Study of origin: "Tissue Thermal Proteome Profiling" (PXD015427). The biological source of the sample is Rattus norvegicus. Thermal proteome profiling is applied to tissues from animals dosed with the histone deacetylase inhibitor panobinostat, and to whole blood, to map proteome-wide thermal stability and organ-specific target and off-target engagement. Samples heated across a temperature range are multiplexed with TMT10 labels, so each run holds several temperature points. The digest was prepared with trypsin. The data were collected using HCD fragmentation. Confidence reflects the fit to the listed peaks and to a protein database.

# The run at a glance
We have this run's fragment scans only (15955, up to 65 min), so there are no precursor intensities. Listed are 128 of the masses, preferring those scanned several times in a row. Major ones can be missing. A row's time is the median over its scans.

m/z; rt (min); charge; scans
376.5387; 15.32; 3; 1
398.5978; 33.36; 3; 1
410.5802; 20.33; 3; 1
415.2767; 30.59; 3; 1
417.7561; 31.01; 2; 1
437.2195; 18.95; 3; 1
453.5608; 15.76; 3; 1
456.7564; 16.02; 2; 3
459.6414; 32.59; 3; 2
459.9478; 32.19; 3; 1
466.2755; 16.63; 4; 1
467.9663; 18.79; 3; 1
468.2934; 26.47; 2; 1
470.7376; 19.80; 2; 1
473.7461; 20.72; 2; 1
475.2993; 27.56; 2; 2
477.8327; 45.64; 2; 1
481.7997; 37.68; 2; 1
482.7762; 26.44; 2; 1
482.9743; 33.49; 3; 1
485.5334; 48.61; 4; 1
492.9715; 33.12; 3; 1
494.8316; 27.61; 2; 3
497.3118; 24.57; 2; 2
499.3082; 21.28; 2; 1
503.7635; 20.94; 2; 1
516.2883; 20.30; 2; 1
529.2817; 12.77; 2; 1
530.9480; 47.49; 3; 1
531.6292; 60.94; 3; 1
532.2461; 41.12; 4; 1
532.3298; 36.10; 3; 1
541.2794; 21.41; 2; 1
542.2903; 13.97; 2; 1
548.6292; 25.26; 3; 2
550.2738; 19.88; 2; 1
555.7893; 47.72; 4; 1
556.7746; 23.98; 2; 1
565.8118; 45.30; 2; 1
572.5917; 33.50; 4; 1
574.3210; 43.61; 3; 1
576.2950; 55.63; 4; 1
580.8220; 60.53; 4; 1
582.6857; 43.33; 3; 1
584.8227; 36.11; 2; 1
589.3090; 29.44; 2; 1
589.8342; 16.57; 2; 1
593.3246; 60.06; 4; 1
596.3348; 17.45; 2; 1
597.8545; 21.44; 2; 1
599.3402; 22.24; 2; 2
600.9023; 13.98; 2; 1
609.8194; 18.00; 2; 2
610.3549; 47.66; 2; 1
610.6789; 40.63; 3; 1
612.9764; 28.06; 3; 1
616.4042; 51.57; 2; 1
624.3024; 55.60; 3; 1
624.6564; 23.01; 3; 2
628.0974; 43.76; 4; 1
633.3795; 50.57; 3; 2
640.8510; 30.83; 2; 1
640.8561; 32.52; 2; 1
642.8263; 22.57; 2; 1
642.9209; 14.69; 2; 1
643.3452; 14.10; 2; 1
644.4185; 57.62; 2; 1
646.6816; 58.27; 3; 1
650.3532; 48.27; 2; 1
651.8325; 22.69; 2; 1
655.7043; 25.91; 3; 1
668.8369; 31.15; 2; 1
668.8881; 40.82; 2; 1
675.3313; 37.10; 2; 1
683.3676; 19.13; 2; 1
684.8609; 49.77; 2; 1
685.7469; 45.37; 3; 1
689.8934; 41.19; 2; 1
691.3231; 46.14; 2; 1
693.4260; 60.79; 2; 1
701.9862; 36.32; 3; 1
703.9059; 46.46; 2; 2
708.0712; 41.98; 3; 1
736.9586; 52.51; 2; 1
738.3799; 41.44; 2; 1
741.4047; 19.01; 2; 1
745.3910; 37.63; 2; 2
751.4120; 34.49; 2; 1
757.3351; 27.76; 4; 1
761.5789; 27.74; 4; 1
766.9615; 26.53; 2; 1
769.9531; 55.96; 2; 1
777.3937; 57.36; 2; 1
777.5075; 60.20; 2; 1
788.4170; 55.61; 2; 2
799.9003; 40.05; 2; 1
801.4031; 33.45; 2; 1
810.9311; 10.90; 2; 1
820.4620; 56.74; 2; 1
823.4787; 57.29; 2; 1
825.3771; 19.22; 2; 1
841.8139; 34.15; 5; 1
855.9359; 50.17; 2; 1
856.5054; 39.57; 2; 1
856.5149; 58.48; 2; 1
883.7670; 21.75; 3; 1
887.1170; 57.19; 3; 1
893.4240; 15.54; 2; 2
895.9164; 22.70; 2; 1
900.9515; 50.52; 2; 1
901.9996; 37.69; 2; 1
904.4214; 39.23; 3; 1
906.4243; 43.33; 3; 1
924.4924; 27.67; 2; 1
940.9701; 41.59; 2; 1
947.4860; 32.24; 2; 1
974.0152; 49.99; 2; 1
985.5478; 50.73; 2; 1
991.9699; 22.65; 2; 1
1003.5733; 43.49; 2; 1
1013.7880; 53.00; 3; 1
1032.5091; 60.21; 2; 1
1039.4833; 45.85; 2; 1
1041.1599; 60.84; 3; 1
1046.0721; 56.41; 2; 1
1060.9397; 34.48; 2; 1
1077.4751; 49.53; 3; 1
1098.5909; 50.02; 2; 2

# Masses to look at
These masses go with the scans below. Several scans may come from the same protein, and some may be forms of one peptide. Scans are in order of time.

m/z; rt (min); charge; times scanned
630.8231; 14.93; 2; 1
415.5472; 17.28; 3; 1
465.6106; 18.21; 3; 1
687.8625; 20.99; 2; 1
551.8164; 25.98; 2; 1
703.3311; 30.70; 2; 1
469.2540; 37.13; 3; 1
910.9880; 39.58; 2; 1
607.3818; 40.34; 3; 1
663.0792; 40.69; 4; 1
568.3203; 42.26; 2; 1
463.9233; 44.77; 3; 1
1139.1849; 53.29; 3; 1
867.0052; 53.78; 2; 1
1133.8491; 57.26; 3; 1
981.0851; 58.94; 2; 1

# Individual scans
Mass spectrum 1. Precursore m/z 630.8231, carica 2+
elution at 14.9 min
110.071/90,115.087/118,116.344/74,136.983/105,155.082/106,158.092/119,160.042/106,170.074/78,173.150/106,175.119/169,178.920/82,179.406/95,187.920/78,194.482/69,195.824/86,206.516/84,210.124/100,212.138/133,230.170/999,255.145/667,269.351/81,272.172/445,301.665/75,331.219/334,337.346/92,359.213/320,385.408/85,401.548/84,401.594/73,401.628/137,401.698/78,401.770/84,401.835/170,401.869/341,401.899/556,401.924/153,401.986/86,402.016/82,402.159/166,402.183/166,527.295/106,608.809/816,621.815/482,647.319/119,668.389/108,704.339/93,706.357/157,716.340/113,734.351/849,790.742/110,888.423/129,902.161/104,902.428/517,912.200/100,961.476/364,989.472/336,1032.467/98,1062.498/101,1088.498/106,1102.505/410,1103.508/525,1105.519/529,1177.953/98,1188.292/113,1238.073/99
Fragment ions: 175.119 (y1) | 272.172 (y2) | 527.295 (y5) | 902.428 (y10) | 359.213 (b1) | 647.319 (b5) | 734.351 (b6) | 888.423 (b8) | 989.472 (b9) | 158.092 (y1-NH3) | 255.145 (y2-NH3) | 716.340 (b6-H2O) | 331.219 (a1) | 706.357 (a6) | 961.476 (a9) | 621.815 (precursor-H2O++) | 230.170 (cleaved tag)
Ranked matches:
#1 (+229.16)-EGSSGSPGTPR - 99%
Source protein: RCG35999, isoform CRA_b (Smtn, A6IKC2)

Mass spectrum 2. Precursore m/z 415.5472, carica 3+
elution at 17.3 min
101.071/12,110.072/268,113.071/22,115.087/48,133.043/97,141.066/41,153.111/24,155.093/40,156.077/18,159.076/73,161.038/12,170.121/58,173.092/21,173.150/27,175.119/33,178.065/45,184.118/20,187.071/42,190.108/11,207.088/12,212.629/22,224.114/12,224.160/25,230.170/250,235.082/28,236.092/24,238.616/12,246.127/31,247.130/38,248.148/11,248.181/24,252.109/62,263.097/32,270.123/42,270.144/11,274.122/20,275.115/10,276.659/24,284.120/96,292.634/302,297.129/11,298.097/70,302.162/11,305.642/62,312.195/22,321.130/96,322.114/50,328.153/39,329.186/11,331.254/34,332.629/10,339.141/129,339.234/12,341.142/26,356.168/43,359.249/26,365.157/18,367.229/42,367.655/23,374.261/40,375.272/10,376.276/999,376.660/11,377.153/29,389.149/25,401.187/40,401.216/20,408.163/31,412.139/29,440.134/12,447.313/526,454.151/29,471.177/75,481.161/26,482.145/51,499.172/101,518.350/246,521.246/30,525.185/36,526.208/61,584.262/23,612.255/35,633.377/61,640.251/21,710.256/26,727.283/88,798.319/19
Fragment ions: 376.276 (y1) | 447.313 (y2) | 224.160 (y2++) | 518.350 (y3) | 633.377 (y4) | 339.141 (b3) | 499.172 (b4) | 612.255 (b5) | 727.283 (b6) | 798.319 (b7) | 359.249 (y1-NH3) | 321.130 (b3-H2O) | 322.114 (b3-NH3) | 481.161 (b4-H2O) | 482.145 (b4-NH3) | 710.256 (b6-NH3) | 471.177 (a4) | 584.262 (a5) | 159.076 (int DA-CO) | 187.071 (int DA) | 224.114 (int NH-CO) | 246.127 (int C(+57.02)L-CO) | 252.109 (int NH) | 274.122 (int C(+57.02)L) | 298.097 (int HC(+57.02)) | 389.149 (int C(+57.02)LD) | 412.139 (int NHC(+57.02)) | 526.208 (int HC(+57.02)LD) | 110.072 (imm. H) | 133.043 (imm. C(cam)) | 230.170 (cleaved tag)
Ranked matches:
#1 SNHC(+57.02)LDAAK(+229.16) - 99%
Source protein: GDNF family receptor alpha-2 (Gfra2, O35977)

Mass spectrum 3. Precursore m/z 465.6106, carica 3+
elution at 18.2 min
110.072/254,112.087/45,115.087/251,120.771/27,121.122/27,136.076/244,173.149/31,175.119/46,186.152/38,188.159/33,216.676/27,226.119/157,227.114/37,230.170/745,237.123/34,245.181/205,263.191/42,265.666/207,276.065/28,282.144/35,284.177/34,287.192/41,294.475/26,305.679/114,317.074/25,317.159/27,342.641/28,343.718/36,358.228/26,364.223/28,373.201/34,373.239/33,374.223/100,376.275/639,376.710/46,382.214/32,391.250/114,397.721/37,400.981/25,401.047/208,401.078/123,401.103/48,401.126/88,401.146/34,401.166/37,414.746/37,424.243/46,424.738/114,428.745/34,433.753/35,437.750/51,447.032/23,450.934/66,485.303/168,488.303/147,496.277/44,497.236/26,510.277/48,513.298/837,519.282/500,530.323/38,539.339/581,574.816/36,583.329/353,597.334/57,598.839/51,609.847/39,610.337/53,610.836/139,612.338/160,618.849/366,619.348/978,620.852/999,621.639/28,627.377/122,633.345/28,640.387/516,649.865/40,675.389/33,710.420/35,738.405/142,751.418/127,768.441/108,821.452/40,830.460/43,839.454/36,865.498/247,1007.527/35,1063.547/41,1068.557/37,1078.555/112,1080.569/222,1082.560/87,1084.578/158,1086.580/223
Fragment ions: 376.275 (y1) | 539.339 (y2) | 640.387 (y3) | 768.441 (y4) | 865.498 (y5) | 287.192 (b1) | 374.223 (b2) | 530.323 (b3) | 265.666 (b3++) | 627.377 (b4) | 428.745 (b6++) | 510.277 (b7++) | 751.418 (y4-NH3) | 424.243 (y5-H2O++) | 424.738 (y5-NH3++) | 513.298 (b3-NH3) | 305.679 (b4-NH3++) | 738.405 (b5-NH3) | 839.454 (b6-NH3) | 112.087 (imm. R-NH3) | 136.076 (imm. Y) | 230.170 (cleaved tag)
Ranked matches:
#1 (+229.16)-GSRPQTYK(+229.16) - 99%
Source protein: Igh-6 protein (Igh-6, Q569B3)

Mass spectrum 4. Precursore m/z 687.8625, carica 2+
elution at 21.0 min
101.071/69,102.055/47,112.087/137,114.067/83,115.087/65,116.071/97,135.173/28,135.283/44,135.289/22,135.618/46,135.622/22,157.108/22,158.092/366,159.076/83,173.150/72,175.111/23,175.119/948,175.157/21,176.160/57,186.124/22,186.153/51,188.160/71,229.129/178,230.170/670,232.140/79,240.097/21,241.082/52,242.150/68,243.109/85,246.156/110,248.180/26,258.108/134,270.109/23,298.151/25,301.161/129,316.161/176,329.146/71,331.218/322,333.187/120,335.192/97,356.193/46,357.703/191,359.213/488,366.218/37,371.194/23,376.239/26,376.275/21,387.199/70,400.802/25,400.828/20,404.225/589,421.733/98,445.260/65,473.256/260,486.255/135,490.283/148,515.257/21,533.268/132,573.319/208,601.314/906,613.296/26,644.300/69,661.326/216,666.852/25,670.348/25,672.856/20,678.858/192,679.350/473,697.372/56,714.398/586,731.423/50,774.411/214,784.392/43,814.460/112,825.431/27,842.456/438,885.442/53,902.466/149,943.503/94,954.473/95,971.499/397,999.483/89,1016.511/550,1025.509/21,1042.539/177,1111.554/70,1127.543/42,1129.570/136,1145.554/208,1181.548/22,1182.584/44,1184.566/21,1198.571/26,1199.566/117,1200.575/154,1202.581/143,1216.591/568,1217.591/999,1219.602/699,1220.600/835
Fragment ions: 175.119 (y1) | 246.156 (y2) | 333.187 (y3) | 404.225 (y4) | 533.268 (y5) | 661.326 (y6) | 774.411 (y7) | 902.466 (y8) | 1016.511 (y9) | 359.213 (b1) | 473.256 (b2) | 601.314 (b3) | 714.398 (b4) | 842.456 (b5) | 971.499 (b6) | 1042.539 (b7) | 1129.570 (b8) | 157.108 (y1-H2O) | 158.092 (y1-NH3) | 229.129 (y2-NH3) | 316.161 (y3-NH3) | 387.199 (y4-NH3) | 515.257 (y5-H2O) | 644.300 (y6-NH3) | 885.442 (y8-NH3) | 999.483 (y9-NH3) | 697.372 (b4-NH3) | 825.431 (b5-NH3) | 954.473 (b6-NH3) | 1025.509 (b7-NH3) | 1111.554 (b8-H2O) | 1182.584 (b9-H2O) | 331.218 (a1) | 445.260 (a2) | 573.319 (a3) | 814.460 (a5) | 943.503 (a6) | 678.858 (precursor-H2O++) | 679.350 (precursor-NH3++) | 159.076 (int AS) | 240.097 (int QE-H2O) | 242.150 (int QL) | 243.109 (int NQ) | 258.108 (int QE) | 329.146 (int QEA) | 356.193 (int NQL) | 371.194 (int LQE) | 101.071 (imm. Q) | 102.055 (imm. E) | 112.087 (imm. R-NH3) | 230.170 (cleaved tag)
Ranked matches:
#1 (+229.16)-ENQLQEASAR - 99%
Source protein: RCG44999 (Lrg1, A6KQZ8)

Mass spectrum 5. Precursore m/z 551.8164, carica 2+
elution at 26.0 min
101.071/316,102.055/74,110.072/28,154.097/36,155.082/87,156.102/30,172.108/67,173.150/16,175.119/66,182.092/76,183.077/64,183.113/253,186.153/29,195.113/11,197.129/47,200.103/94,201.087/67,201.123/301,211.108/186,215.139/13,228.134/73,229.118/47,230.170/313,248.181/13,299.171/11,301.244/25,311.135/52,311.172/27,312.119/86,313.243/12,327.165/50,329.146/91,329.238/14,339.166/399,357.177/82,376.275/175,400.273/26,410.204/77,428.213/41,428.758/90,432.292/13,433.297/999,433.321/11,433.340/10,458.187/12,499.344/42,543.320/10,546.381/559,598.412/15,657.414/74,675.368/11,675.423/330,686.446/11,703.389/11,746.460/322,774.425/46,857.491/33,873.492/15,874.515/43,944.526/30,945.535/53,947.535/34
Fragment ions: 376.275 (y1) | 433.297 (y2) | 546.381 (y3) | 675.423 (y4) | 746.460 (y5) | 874.515 (y6) | 229.118 (b2) | 357.177 (b3) | 428.213 (b4) | 657.414 (y4-H2O) | 857.491 (y6-NH3) | 428.758 (y6-H2O++) | 211.108 (b2-H2O) | 339.166 (b3-H2O) | 410.204 (b4-H2O) | 102.055 (a1) | 201.123 (a2) | 172.108 (int QA-CO) | 183.077 (int AE-H2O) | 200.103 (int QA) | 201.087 (int AE) | 228.134 (int VQ) | 299.171 (int VQA) | 311.135 (int QAE-H2O) | 329.146 (int QAE) | 101.071 (imm. Q) | 230.170 (cleaved tag)
Ranked matches:
#1 EVQAEIGK(+229.16) - 90%
Source protein: E3 ubiquitin-protein ligase BRE1B (Rnf40, Q8CJB9)

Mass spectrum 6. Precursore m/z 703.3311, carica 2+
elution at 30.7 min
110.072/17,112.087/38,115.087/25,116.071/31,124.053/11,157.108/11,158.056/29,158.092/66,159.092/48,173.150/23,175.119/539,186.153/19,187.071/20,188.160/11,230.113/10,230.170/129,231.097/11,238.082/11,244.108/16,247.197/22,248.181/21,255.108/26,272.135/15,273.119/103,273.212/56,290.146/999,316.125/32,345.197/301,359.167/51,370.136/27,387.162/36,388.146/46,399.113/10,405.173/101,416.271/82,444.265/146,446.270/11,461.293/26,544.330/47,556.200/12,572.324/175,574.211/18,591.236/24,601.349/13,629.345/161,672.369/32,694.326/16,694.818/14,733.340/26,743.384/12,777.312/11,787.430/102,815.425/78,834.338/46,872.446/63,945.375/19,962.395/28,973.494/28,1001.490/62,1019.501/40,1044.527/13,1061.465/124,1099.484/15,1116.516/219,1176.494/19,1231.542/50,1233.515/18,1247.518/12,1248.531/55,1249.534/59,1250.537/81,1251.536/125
Fragment ions: 175.119 (y1) | 290.146 (y2) | 405.173 (y3) | 591.236 (y5) | 777.312 (y6) | 834.338 (y7) | 962.395 (y8) | 1061.465 (y9) | 345.197 (b1) | 444.265 (b2) | 572.324 (b3) | 629.345 (b4) | 815.425 (b5) | 872.446 (b6) | 1001.490 (b7) | 1116.516 (b8) | 1231.542 (b9) | 157.108 (y1-H2O) | 158.092 (y1-NH3) | 272.135 (y2-H2O) | 273.119 (y2-NH3) | 387.162 (y3-H2O) | 388.146 (y3-NH3) | 574.211 (y5-NH3) | 945.375 (y8-NH3) | 1099.484 (b8-NH3) | 416.271 (a2) | 544.330 (a3) | 601.349 (a4) | 787.430 (a5) | 973.494 (a7) | 694.326 (precursor-H2O++) | 694.818 (precursor-NH3++) | 187.071 (int GE) | 244.108 (int GW) | 112.087 (imm. R-NH3) | 159.092 (imm. W) | 230.170 (cleaved tag)
Ranked matches:
#1 (+229.16)-DVQGWGEN(+0.98)DR - 99%
Source protein: Serine/threonine-protein phosphatase PP1-alpha catalytic subunit (Ppp1ca, P62138) (or a close relative)

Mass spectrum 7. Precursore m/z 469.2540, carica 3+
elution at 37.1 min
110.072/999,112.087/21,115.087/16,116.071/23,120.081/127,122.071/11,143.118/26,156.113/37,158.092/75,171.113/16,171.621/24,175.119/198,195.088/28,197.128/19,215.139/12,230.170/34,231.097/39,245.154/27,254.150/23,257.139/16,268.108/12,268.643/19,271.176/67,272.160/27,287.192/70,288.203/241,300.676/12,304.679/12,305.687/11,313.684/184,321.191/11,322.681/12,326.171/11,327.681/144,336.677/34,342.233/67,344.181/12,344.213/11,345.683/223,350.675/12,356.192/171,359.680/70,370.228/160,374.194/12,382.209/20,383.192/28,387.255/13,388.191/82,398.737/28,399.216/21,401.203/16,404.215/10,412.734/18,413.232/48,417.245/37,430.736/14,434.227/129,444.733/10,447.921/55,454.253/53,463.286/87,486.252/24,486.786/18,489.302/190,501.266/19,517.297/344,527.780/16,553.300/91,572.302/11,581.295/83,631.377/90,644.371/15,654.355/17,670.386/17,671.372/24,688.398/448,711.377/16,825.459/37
Fragment ions: 175.119 (y1) | 288.203 (y2) | 417.245 (y3) | 631.377 (y5) | 688.398 (y6) | 825.459 (y7) | 413.232 (y7++) | 287.192 (b1) | 434.227 (b2) | 581.295 (b3) | 359.680 (b4++) | 388.191 (b5++) | 444.733 (b6++) | 158.092 (y1-NH3) | 271.176 (y2-NH3) | 501.266 (y4-NH3) | 670.386 (y6-H2O) | 671.372 (y6-NH3) | 370.228 (b2-CH4SO) | 517.297 (b3-CH4SO) | 654.355 (b4-CH4SO) | 350.675 (b4-H2O++) | 711.377 (b5-CH4SO) | 486.252 (b7-H2O++) | 553.300 (a3) | 447.921 (precursor-CH4SO+++) | 143.118 (int GL-CO) | 171.113 (int GL) | 195.088 (int HG) | 197.128 (int LT-H2O) | 215.139 (int LT) | 231.097 (int TE) | 254.150 (int GLT-H2O) | 272.160 (int GLT) | 326.171 (int LTE-H2O) | 344.181 (int LTE) | 401.203 (int GLTE) | 110.072 (imm. H) | 112.087 (imm. R-NH3) | 120.081 (imm. F) | 230.170 (cleaved tag)
Ranked matches:
#1 (+229.16)-GM(+15.99)FHGLTELR - 99%
Source protein: Platelet glycoprotein V (Gp5, O08770)

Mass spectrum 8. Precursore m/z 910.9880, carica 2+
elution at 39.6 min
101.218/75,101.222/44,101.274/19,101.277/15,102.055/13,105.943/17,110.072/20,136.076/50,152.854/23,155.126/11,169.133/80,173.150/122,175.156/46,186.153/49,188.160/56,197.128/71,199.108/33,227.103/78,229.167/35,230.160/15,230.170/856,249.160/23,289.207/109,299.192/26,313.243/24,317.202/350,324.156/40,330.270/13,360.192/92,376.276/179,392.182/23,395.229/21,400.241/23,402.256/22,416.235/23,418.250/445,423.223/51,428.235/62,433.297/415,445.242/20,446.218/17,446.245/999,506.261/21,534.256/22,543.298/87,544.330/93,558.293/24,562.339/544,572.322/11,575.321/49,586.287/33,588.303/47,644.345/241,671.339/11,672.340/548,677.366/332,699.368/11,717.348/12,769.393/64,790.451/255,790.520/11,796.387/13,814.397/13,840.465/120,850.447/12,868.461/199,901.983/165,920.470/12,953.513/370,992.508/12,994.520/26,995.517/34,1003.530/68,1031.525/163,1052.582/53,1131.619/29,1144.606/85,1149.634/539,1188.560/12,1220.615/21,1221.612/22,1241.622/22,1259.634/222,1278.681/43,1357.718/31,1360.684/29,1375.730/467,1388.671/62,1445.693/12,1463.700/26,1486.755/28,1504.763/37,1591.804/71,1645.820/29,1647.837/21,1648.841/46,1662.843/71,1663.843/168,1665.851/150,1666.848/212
Fragment ions: 376.276 (y1) | 433.297 (y2) | 562.339 (y3) | 677.366 (y4) | 790.451 (y5) | 953.513 (y6) | 1052.582 (y7) | 1149.634 (y8) | 575.321 (y8++) | 1278.681 (y9) | 1375.730 (y10) | 1504.763 (y11) | 317.202 (b1) | 446.245 (b2) | 543.298 (b3) | 672.340 (b4) | 769.393 (b5) | 868.461 (b6) | 1031.525 (b7) | 1144.606 (b8) | 1259.634 (b9) | 1388.671 (b10) | 1445.693 (b11) | 544.330 (y3-H2O) | 1131.619 (y8-H2O) | 1357.718 (y10-H2O) | 1486.755 (y11-H2O) | 428.235 (b2-H2O) | 850.447 (b6-H2O) | 1241.622 (b9-H2O) | 289.207 (a1) | 418.250 (a2) | 644.345 (a4) | 840.465 (a6) | 1003.530 (a7) | 1360.684 (a10) | 901.983 (precursor-H2O++) | 169.133 (int PV-CO) | 197.128 (int PV) | 199.108 (int EP-CO) | 227.103 (int EP) | 324.156 (int PEP) | 360.192 (int PVY) | 392.182 (int YID) | 423.223 (int PEPV) | 586.287 (int PEPVY) | 588.303 (int PVYID) | 699.368 (int PEPVYI) | 717.348 (int PVYIDE) | 102.055 (imm. E) | 136.076 (imm. Y) | 230.170 (cleaved tag)
Ranked matches:
#1 (+229.16)-SEPEPVYIDEGK(+229.16) - 99%
Source protein: Signal transducing adapter molecule 2 (Stam2, Q5XHY7)

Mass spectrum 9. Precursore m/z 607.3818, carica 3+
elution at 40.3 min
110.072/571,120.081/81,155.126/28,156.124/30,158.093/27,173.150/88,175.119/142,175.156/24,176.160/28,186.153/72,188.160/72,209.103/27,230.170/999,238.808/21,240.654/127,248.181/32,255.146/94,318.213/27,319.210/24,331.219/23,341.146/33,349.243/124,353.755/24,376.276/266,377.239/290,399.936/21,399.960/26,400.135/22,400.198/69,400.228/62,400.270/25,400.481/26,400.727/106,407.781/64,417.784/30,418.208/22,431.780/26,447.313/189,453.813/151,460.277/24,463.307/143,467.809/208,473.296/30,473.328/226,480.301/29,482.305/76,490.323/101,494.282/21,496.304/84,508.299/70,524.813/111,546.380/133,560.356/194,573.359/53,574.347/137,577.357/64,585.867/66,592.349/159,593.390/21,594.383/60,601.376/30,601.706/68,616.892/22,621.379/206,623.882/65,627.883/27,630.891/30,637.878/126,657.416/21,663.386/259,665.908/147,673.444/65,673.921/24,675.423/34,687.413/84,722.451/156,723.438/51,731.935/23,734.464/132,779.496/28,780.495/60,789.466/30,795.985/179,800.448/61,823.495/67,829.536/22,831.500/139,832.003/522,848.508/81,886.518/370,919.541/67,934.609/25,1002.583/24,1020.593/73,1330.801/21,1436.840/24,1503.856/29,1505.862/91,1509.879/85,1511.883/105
Fragment ions: 376.276 (y1) | 447.313 (y2) | 546.380 (y3) | 675.423 (y4) | 789.466 (y5) | 886.518 (y6) | 1330.801 (y8) | 665.908 (y8++) | 722.451 (y9++) | 377.239 (b1) | 490.323 (b2) | 577.357 (b3) | 934.609 (b4) | 467.809 (b4++) | 573.359 (b6++) | 637.878 (b7++) | 687.413 (b8++) | 657.416 (y4-H2O) | 349.243 (a1) | 601.376 (precursor-H2O+++) | 601.706 (precursor-NH3+++) | 341.146 (int PNE) | 120.081 (imm. F) | 230.170 (cleaved tag)
Ranked matches:
#1 (+229.16)-FISK(+229.16)PNEVAK(+229.16) - 99%
Source protein: Igh-6 protein (Igh-6, Q569B3)

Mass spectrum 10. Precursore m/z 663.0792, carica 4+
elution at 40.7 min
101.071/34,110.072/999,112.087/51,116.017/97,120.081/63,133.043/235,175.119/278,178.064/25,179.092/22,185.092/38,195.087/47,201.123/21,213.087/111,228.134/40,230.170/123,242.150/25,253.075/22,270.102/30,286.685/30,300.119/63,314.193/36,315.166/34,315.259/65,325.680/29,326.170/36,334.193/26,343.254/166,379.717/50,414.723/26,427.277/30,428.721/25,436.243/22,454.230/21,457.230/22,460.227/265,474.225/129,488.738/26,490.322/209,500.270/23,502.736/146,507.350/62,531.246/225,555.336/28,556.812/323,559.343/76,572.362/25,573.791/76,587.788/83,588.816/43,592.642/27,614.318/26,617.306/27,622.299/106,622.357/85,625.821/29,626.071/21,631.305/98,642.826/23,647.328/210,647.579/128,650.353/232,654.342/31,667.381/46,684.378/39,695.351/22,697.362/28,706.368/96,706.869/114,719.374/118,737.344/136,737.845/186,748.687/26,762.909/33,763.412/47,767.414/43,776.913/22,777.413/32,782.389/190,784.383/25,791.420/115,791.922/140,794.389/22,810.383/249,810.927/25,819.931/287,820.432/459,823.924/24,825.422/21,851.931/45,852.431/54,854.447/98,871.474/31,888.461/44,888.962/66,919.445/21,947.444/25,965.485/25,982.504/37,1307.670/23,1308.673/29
Fragment ions: 175.119 (y1) | 572.362 (y4) | 286.685 (y4++) | 588.816 (y9++) | 851.931 (y15++) | 343.254 (b1) | 490.322 (b2) | 650.353 (b3) | 810.383 (b4) | 947.444 (b5) | 474.225 (b5++) | 502.736 (b6++) | 531.246 (b7++) | 587.788 (b8++) | 631.305 (b9++) | 737.344 (b11++) | 314.193 (y2-NH3) | 427.277 (y3-NH3) | 555.336 (y4-NH3) | 684.378 (y5-NH3) | 871.474 (y7-CH4SO) | 556.812 (y9-CH4SO++) | 819.931 (y15-CH4SO++) | 622.299 (b9-H2O++) | 315.259 (a1) | 622.357 (a3) | 782.389 (a4) | 919.445 (a5) | 185.092 (int SP) | 195.087 (int HG) | 201.123 (int LS) | 213.087 (int PD) | 228.134 (int GGL) | 242.150 (int LQ) | 300.119 (int SPD) | 315.166 (int GGLS) | 326.170 (int PDL) | 454.230 (int PDLQ) | 101.071 (imm. Q) | 110.072 (imm. H) | 112.087 (imm. R-NH3) | 120.081 (imm. F) | 133.043 (imm. C(cam)) | 230.170 (cleaved tag) | 737.845 (b11++ 13C) | 820.432 (y15-CH4SO++ 13C) | 852.431 (y15++ 13C)
Ranked matches:
#1 (+229.16)-IFC(+57.02)C(+57.02)HGGLSPDLQSM(+15.99)EQIRR - 99%
Source protein: Serine/threonine-protein phosphatase PP1-alpha catalytic subunit (Ppp1ca, P62138) (or a close relative)

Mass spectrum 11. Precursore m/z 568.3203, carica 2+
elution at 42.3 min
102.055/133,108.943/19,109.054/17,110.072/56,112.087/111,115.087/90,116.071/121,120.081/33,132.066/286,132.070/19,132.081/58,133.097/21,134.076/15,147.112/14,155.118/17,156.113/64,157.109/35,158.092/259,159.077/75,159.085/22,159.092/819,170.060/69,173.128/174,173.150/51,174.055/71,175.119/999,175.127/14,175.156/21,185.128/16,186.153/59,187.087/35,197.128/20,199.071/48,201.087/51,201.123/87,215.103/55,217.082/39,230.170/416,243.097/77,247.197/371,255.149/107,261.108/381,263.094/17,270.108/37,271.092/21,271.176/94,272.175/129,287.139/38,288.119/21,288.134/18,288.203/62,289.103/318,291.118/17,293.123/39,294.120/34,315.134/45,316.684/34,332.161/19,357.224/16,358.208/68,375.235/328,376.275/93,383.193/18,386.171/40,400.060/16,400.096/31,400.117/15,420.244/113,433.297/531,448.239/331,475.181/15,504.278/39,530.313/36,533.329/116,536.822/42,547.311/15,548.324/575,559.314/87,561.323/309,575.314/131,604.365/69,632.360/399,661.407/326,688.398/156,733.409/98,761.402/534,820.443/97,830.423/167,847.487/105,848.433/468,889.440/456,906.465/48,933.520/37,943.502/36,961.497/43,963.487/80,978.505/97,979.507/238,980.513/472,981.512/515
Fragment ions: 175.119 (y1) | 288.203 (y2) | 375.235 (y3) | 504.278 (y4) | 575.314 (y5) | 688.398 (y6) | 448.239 (b1) | 561.323 (b2) | 632.360 (b3) | 761.402 (b4) | 848.433 (b5) | 157.109 (y1-H2O) | 158.092 (y1-NH3) | 271.176 (y2-NH3) | 357.224 (y3-H2O) | 358.208 (y3-NH3) | 830.423 (b5-H2O) | 943.502 (b6-H2O) | 420.244 (a1) | 533.329 (a2) | 604.365 (a3) | 733.409 (a4) | 820.443 (a5) | 559.314 (precursor-H2O++) | 173.128 (int SI-CO) | 185.128 (int LA) | 199.071 (int ES-H2O) | 201.087 (int AE) | 201.123 (int SI) | 217.082 (int ES) | 270.108 (int AES-H2O) | 288.119 (int AES) | 102.055 (imm. E) | 112.087 (imm. R-NH3) | 159.092 (imm. W) | 230.170 (cleaved tag)
Ranked matches:
#1 (+229.16)-W(+31.99)LAESIR - 90%
Source protein: Thiosulfate sulfurtransferase (Tst, P24329)

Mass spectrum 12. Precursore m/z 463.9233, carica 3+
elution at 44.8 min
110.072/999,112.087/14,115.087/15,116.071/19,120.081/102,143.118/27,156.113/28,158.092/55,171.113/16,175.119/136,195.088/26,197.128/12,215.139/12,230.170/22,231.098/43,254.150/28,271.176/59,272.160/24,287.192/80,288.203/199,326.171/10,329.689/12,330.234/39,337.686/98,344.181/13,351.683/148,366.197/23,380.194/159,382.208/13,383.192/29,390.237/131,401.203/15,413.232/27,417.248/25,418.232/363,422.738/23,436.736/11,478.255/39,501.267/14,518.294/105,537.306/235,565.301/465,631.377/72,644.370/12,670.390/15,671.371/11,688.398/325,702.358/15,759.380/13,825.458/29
Compared with scan 7, the neutral mass is about 15.99 Da lighter. The peaks in common include scan 7's b1, y1, y2, y3, y5, y6, y7 and y7++. Shifted by that mass, divided by the ion's charge: that scan's b2 to 418.232, b3 to 565.301, b4++ to 351.683, b5++ to 380.194, b6++ to 436.736.
Fragment ions: 175.119 (y1) | 288.203 (y2) | 417.248 (y3) | 518.294 (y4) | 631.377 (y5) | 688.398 (y6) | 825.458 (y7) | 413.232 (y7++) | 287.192 (b1) | 418.232 (b2) | 565.301 (b3) | 702.358 (b4) | 351.683 (b4++) | 759.380 (b5) | 380.194 (b5++) | 436.736 (b6++) | 158.092 (y1-NH3) | 271.176 (y2-NH3) | 501.267 (y4-NH3) | 670.390 (y6-H2O) | 671.371 (y6-NH3) | 478.255 (b7-H2O++) | 390.237 (a2) | 537.306 (a3) | 143.118 (int GL-CO) | 171.113 (int GL) | 195.088 (int HG) | 197.128 (int LT-H2O) | 215.139 (int LT) | 231.098 (int TE) | 254.150 (int GLT-H2O) | 272.160 (int GLT) | 326.171 (int LTE-H2O) | 344.181 (int LTE) | 401.203 (int GLTE) | 110.072 (imm. H) | 112.087 (imm. R-NH3) | 120.081 (imm. F) | 230.170 (cleaved tag)
Ranked matches:
#1 (+229.16)-GMFHGLTELR - 99%
Source protein: Platelet glycoprotein V (Gp5, O08770)

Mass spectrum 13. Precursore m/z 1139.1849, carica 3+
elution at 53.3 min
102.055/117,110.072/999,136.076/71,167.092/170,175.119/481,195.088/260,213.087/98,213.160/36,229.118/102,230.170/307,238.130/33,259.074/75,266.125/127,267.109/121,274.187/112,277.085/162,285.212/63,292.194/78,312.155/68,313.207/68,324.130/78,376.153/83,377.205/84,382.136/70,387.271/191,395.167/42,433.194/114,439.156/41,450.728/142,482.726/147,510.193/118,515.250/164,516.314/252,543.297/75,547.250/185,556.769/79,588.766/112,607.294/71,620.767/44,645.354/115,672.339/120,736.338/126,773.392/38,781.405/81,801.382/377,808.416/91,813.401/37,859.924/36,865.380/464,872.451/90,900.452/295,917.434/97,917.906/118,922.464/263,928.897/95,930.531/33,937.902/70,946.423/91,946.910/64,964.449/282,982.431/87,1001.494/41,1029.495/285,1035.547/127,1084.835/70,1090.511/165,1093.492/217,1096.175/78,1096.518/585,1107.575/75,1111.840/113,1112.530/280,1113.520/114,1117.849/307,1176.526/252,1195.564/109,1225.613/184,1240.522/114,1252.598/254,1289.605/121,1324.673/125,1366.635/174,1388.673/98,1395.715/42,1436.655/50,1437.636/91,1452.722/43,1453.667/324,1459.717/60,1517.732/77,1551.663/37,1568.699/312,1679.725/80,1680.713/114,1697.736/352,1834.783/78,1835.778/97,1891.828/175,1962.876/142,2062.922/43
Fragment ions: 175.119 (y1) | 377.205 (b1) | 607.294 (b3) | 736.338 (b4) | 865.380 (b5) | 964.449 (b6) | 1093.492 (b7) | 543.297 (b3-CH4SO) | 672.339 (b4-CH4SO) | 801.382 (b5-CH4SO) | 900.452 (b6-CH4SO) | 1029.495 (b7-CH4SO) | 102.055 (imm. E) | 110.072 (imm. H) | 136.076 (imm. Y) | 230.170 (cleaved tag)
Ranked matches:
#1 (+229.16)-M(+15.99)TEEEVEMLVAGHEDSN(+0.98)GC(+57.02)INYEELLR isolated at M+2 - 60%
#2 (+229.16)-M(+15.99)TEEEVEMLVAGHEDSNGC(+57.02)IN(+0.98)YEELLR isolated at M+2 - 10%
Source protein: Myosin light polypeptide 6 (Myl6, Q64119), if the peptide is right

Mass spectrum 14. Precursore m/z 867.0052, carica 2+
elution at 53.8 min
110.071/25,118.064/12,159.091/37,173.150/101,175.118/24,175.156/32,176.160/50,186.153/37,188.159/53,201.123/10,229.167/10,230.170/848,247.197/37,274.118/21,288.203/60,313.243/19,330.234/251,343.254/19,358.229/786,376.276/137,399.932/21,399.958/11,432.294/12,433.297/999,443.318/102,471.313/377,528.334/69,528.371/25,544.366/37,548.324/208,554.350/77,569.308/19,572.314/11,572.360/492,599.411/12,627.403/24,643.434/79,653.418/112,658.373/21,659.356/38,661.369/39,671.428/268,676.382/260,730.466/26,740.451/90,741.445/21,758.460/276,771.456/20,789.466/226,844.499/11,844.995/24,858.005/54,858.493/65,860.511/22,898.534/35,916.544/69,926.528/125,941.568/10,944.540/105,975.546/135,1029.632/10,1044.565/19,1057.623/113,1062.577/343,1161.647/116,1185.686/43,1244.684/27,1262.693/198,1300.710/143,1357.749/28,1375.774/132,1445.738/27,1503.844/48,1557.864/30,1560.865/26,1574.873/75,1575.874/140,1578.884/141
Fragment ions: 376.276 (y1) | 433.297 (y2) | 548.324 (y3) | 676.382 (y4) | 789.466 (y5) | 975.546 (y6) | 1062.577 (y7) | 1161.647 (y8) | 1262.693 (y9) | 1375.774 (y10) | 358.229 (b1) | 471.313 (b2) | 572.360 (b3) | 671.428 (b4) | 758.460 (b5) | 944.540 (b6) | 1057.623 (b7) | 1185.686 (b8) | 1300.710 (b9) | 658.373 (y4-H2O) | 659.356 (y4-NH3) | 771.456 (y5-H2O) | 1044.565 (y7-H2O) | 1244.684 (y9-H2O) | 554.350 (b3-H2O) | 653.418 (b4-H2O) | 740.451 (b5-H2O) | 926.528 (b6-H2O) | 330.234 (a1) | 443.318 (a2) | 544.366 (a3) | 643.434 (a4) | 730.466 (a5) | 916.544 (a6) | 1029.632 (a7) | 858.005 (precursor-H2O++) | 858.493 (precursor-NH3++) | 201.123 (int TV) | 274.118 (int SW) | 159.091 (imm. W) | 230.170 (cleaved tag)
Ranked matches:
#1 (+229.16)-QITVSWLQDGK(+229.16) - 99%
Source protein: Igh-6 protein (Igh-6, Q569B3)

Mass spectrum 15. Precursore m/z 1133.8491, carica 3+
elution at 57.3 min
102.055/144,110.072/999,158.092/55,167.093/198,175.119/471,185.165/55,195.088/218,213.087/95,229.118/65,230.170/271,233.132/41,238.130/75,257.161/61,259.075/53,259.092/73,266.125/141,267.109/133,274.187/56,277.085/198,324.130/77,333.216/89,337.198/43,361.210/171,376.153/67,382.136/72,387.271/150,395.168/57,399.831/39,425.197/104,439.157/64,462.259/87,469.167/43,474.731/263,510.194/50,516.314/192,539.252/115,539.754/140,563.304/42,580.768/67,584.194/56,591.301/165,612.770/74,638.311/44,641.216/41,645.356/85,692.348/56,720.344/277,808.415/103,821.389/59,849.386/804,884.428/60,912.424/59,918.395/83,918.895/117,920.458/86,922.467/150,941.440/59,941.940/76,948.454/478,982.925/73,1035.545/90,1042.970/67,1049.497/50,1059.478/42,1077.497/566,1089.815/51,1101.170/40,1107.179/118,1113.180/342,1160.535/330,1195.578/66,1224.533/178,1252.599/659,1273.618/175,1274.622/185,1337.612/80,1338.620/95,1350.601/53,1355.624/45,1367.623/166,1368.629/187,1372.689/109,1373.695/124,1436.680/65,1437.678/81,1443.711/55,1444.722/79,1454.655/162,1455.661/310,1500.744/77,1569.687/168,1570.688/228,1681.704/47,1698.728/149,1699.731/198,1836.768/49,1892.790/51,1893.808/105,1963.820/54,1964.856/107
Fragment ions: 175.119 (y1) | 274.187 (y2) | 387.271 (y3) | 516.314 (y4) | 645.356 (y5) | 808.415 (y6) | 922.467 (y7) | 1035.545 (y8) | 1195.578 (y9) | 1252.599 (y10) | 1367.623 (y11) | 1454.655 (y12) | 1569.687 (y13) | 1698.728 (y14) | 918.395 (y15++) | 361.210 (b1) | 462.259 (b2) | 591.301 (b3) | 720.344 (b4) | 849.386 (b5) | 948.454 (b6) | 1077.497 (b7) | 1224.533 (b8) | 1337.612 (b9) | 1436.680 (b10) | 158.092 (y1-NH3) | 257.161 (y2-NH3) | 1350.601 (y11-NH3) | 1681.704 (y14-NH3) | 1059.478 (b7-H2O) | 1160.535 (b8-CH4SO) | 1273.618 (b9-CH4SO) | 1372.689 (b10-CH4SO) | 1500.744 (b12-CH4SO) | 333.216 (a1) | 563.304 (a3) | 692.348 (a4) | 821.389 (a5) | 920.458 (a6) | 1049.497 (a7) | 167.093 (int GH-CO) | 195.088 (int GH) | 229.118 (int EV) | 259.075 (int EM(+15.99)-H2O) | 259.092 (int EE) | 266.125 (int AGH) | 267.109 (int HE) | 277.085 (int EM(+15.99)) | 324.130 (int GHE) | 376.153 (int VEM(+15.99)) | 382.136 (int HED) | 395.168 (int AGHE) | 439.157 (int GHED) | 469.167 (int HEDS) | 102.055 (imm. E) | 110.072 (imm. H) | 230.170 (cleaved tag) | 918.895 (y15++ 13C) | 1274.622 (b9-CH4SO 13C) | 1338.620 (b9 13C) | 1368.629 (y11 13C) | 1373.695 (b10-CH4SO 13C) | 1437.678 (b10 13C) | 1570.688 (y13 13C) | 1699.731 (y14 13C)
Ranked matches:
#1 (+229.16)-MTEEEVEM(+15.99)LVAGHEDSN(+0.98)GC(+57.02)INYEELVR - 99%
Source protein: a variant or close relative of Myosin light polypeptide 6 (Myl6, Q64119)

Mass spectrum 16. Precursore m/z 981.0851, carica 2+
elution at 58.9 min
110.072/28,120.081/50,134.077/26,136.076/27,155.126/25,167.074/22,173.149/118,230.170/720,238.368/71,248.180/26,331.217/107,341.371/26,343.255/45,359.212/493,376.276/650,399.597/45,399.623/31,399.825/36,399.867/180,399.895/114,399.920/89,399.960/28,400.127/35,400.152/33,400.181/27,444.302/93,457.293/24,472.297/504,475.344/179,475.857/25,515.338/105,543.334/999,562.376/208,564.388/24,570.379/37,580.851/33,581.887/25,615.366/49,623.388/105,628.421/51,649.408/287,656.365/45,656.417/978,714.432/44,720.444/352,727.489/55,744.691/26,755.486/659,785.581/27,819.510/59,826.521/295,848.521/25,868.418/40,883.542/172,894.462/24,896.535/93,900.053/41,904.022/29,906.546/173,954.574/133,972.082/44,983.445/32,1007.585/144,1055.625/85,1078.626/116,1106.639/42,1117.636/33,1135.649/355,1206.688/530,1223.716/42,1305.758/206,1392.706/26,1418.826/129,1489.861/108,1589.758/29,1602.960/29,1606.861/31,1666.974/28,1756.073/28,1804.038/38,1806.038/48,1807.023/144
Fragment ions: 376.276 (y1) | 475.344 (y2) | 562.376 (y3) | 649.408 (y4) | 720.444 (y5) | 819.510 (y6) | 906.546 (y7) | 1007.585 (y8) | 1078.626 (y9) | 1135.649 (y10) | 1206.688 (y11) | 1305.758 (y12) | 1418.826 (y13) | 1489.861 (y14) | 1602.960 (y15) | 359.212 (b1) | 472.297 (b2) | 543.334 (b3) | 656.417 (b4) | 755.486 (b5) | 826.521 (b6) | 883.542 (b7) | 954.574 (b8) | 1055.625 (b9) | 1117.636 (y10-H2O) | 1223.716 (b11-H2O) | 331.217 (a1) | 444.302 (a2) | 515.338 (a3) | 628.421 (a4) | 727.489 (a5) | 972.082 (precursor-H2O++) | 230.170 (cleaved tag)
Ranked matches:
#1 (+229.16)-ELALVAGATSVASSVK(+229.16) - 99%
Source protein: E3 ubiquitin-protein ligase BRE1B (Rnf40, Q8CJB9)

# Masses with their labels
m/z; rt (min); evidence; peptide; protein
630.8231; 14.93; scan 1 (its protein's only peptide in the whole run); (+229.16)-EGSSGSPGTPR; Smtn (rests on one peptide)
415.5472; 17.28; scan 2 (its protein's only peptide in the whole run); SNHC(+57.02)LDAAK(+229.16); Gfra2 (rests on one peptide)
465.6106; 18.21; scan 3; (+229.16)-GSRPQTYK(+229.16); Igh-6
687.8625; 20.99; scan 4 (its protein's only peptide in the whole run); (+229.16)-ENQLQEASAR; Lrg1 (rests on one peptide)
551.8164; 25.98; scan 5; EVQAEIGK(+229.16); Rnf40
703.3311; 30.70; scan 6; (+229.16)-DVQGWGEN(+0.98)DR; Ppp1ca (or a close relative)
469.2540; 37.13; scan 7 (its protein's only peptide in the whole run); (+229.16)-GM(+15.99)FHGLTELR; Gp5 (rests on one peptide)
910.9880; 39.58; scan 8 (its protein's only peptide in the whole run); (+229.16)-SEPEPVYIDEGK(+229.16); Stam2 (rests on one peptide)
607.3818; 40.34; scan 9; (+229.16)-FISK(+229.16)PNEVAK(+229.16); Igh-6
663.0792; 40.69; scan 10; (+229.16)-IFC(+57.02)C(+57.02)HGGLSPDLQSM(+15.99)EQIRR; Ppp1ca (or a close relative)
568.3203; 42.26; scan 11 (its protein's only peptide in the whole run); (+229.16)-W(+31.99)LAESIR; Tst (rests on one peptide)
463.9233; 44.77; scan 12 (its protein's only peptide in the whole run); (+229.16)-GMFHGLTELR; Gp5 (rests on one peptide)
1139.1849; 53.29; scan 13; (+229.16)-M(+15.99)TEEEVEMLVAGHEDSN(+0.98)GC(+57.02)INYEELLR isolated at M+2 (uncertain); Myl6, if the peptide is right
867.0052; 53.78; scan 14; (+229.16)-QITVSWLQDGK(+229.16); Igh-6
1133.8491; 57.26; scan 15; (+229.16)-MTEEEVEM(+15.99)LVAGHEDSN(+0.98)GC(+57.02)INYEELVR; a variant or close relative of Myl6
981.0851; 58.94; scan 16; (+229.16)-ELALVAGATSVASSVK(+229.16); Rnf40

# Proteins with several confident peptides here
- Scans 3, 9 and 14: 3 peptides of Igh-6 protein (Igh-6, Q569B3). These scans cover residues 286-296, 313-320 and 460-469 of its 617 residues.
- Scans 5 and 16: 2 peptides of E3 ubiquitin-protein ligase BRE1B (Rnf40, Q8CJB9). These scans cover residues 511-518 and 564-579 of its 1002 residues.
- Scans 6 and 10: 2 peptides of Serine/threonine-protein phosphatase PP1-alpha catalytic subunit (Ppp1ca, P62138). These scans cover residues 169-188 and 212-221 of its 330 residues. Each could also come from a close relative.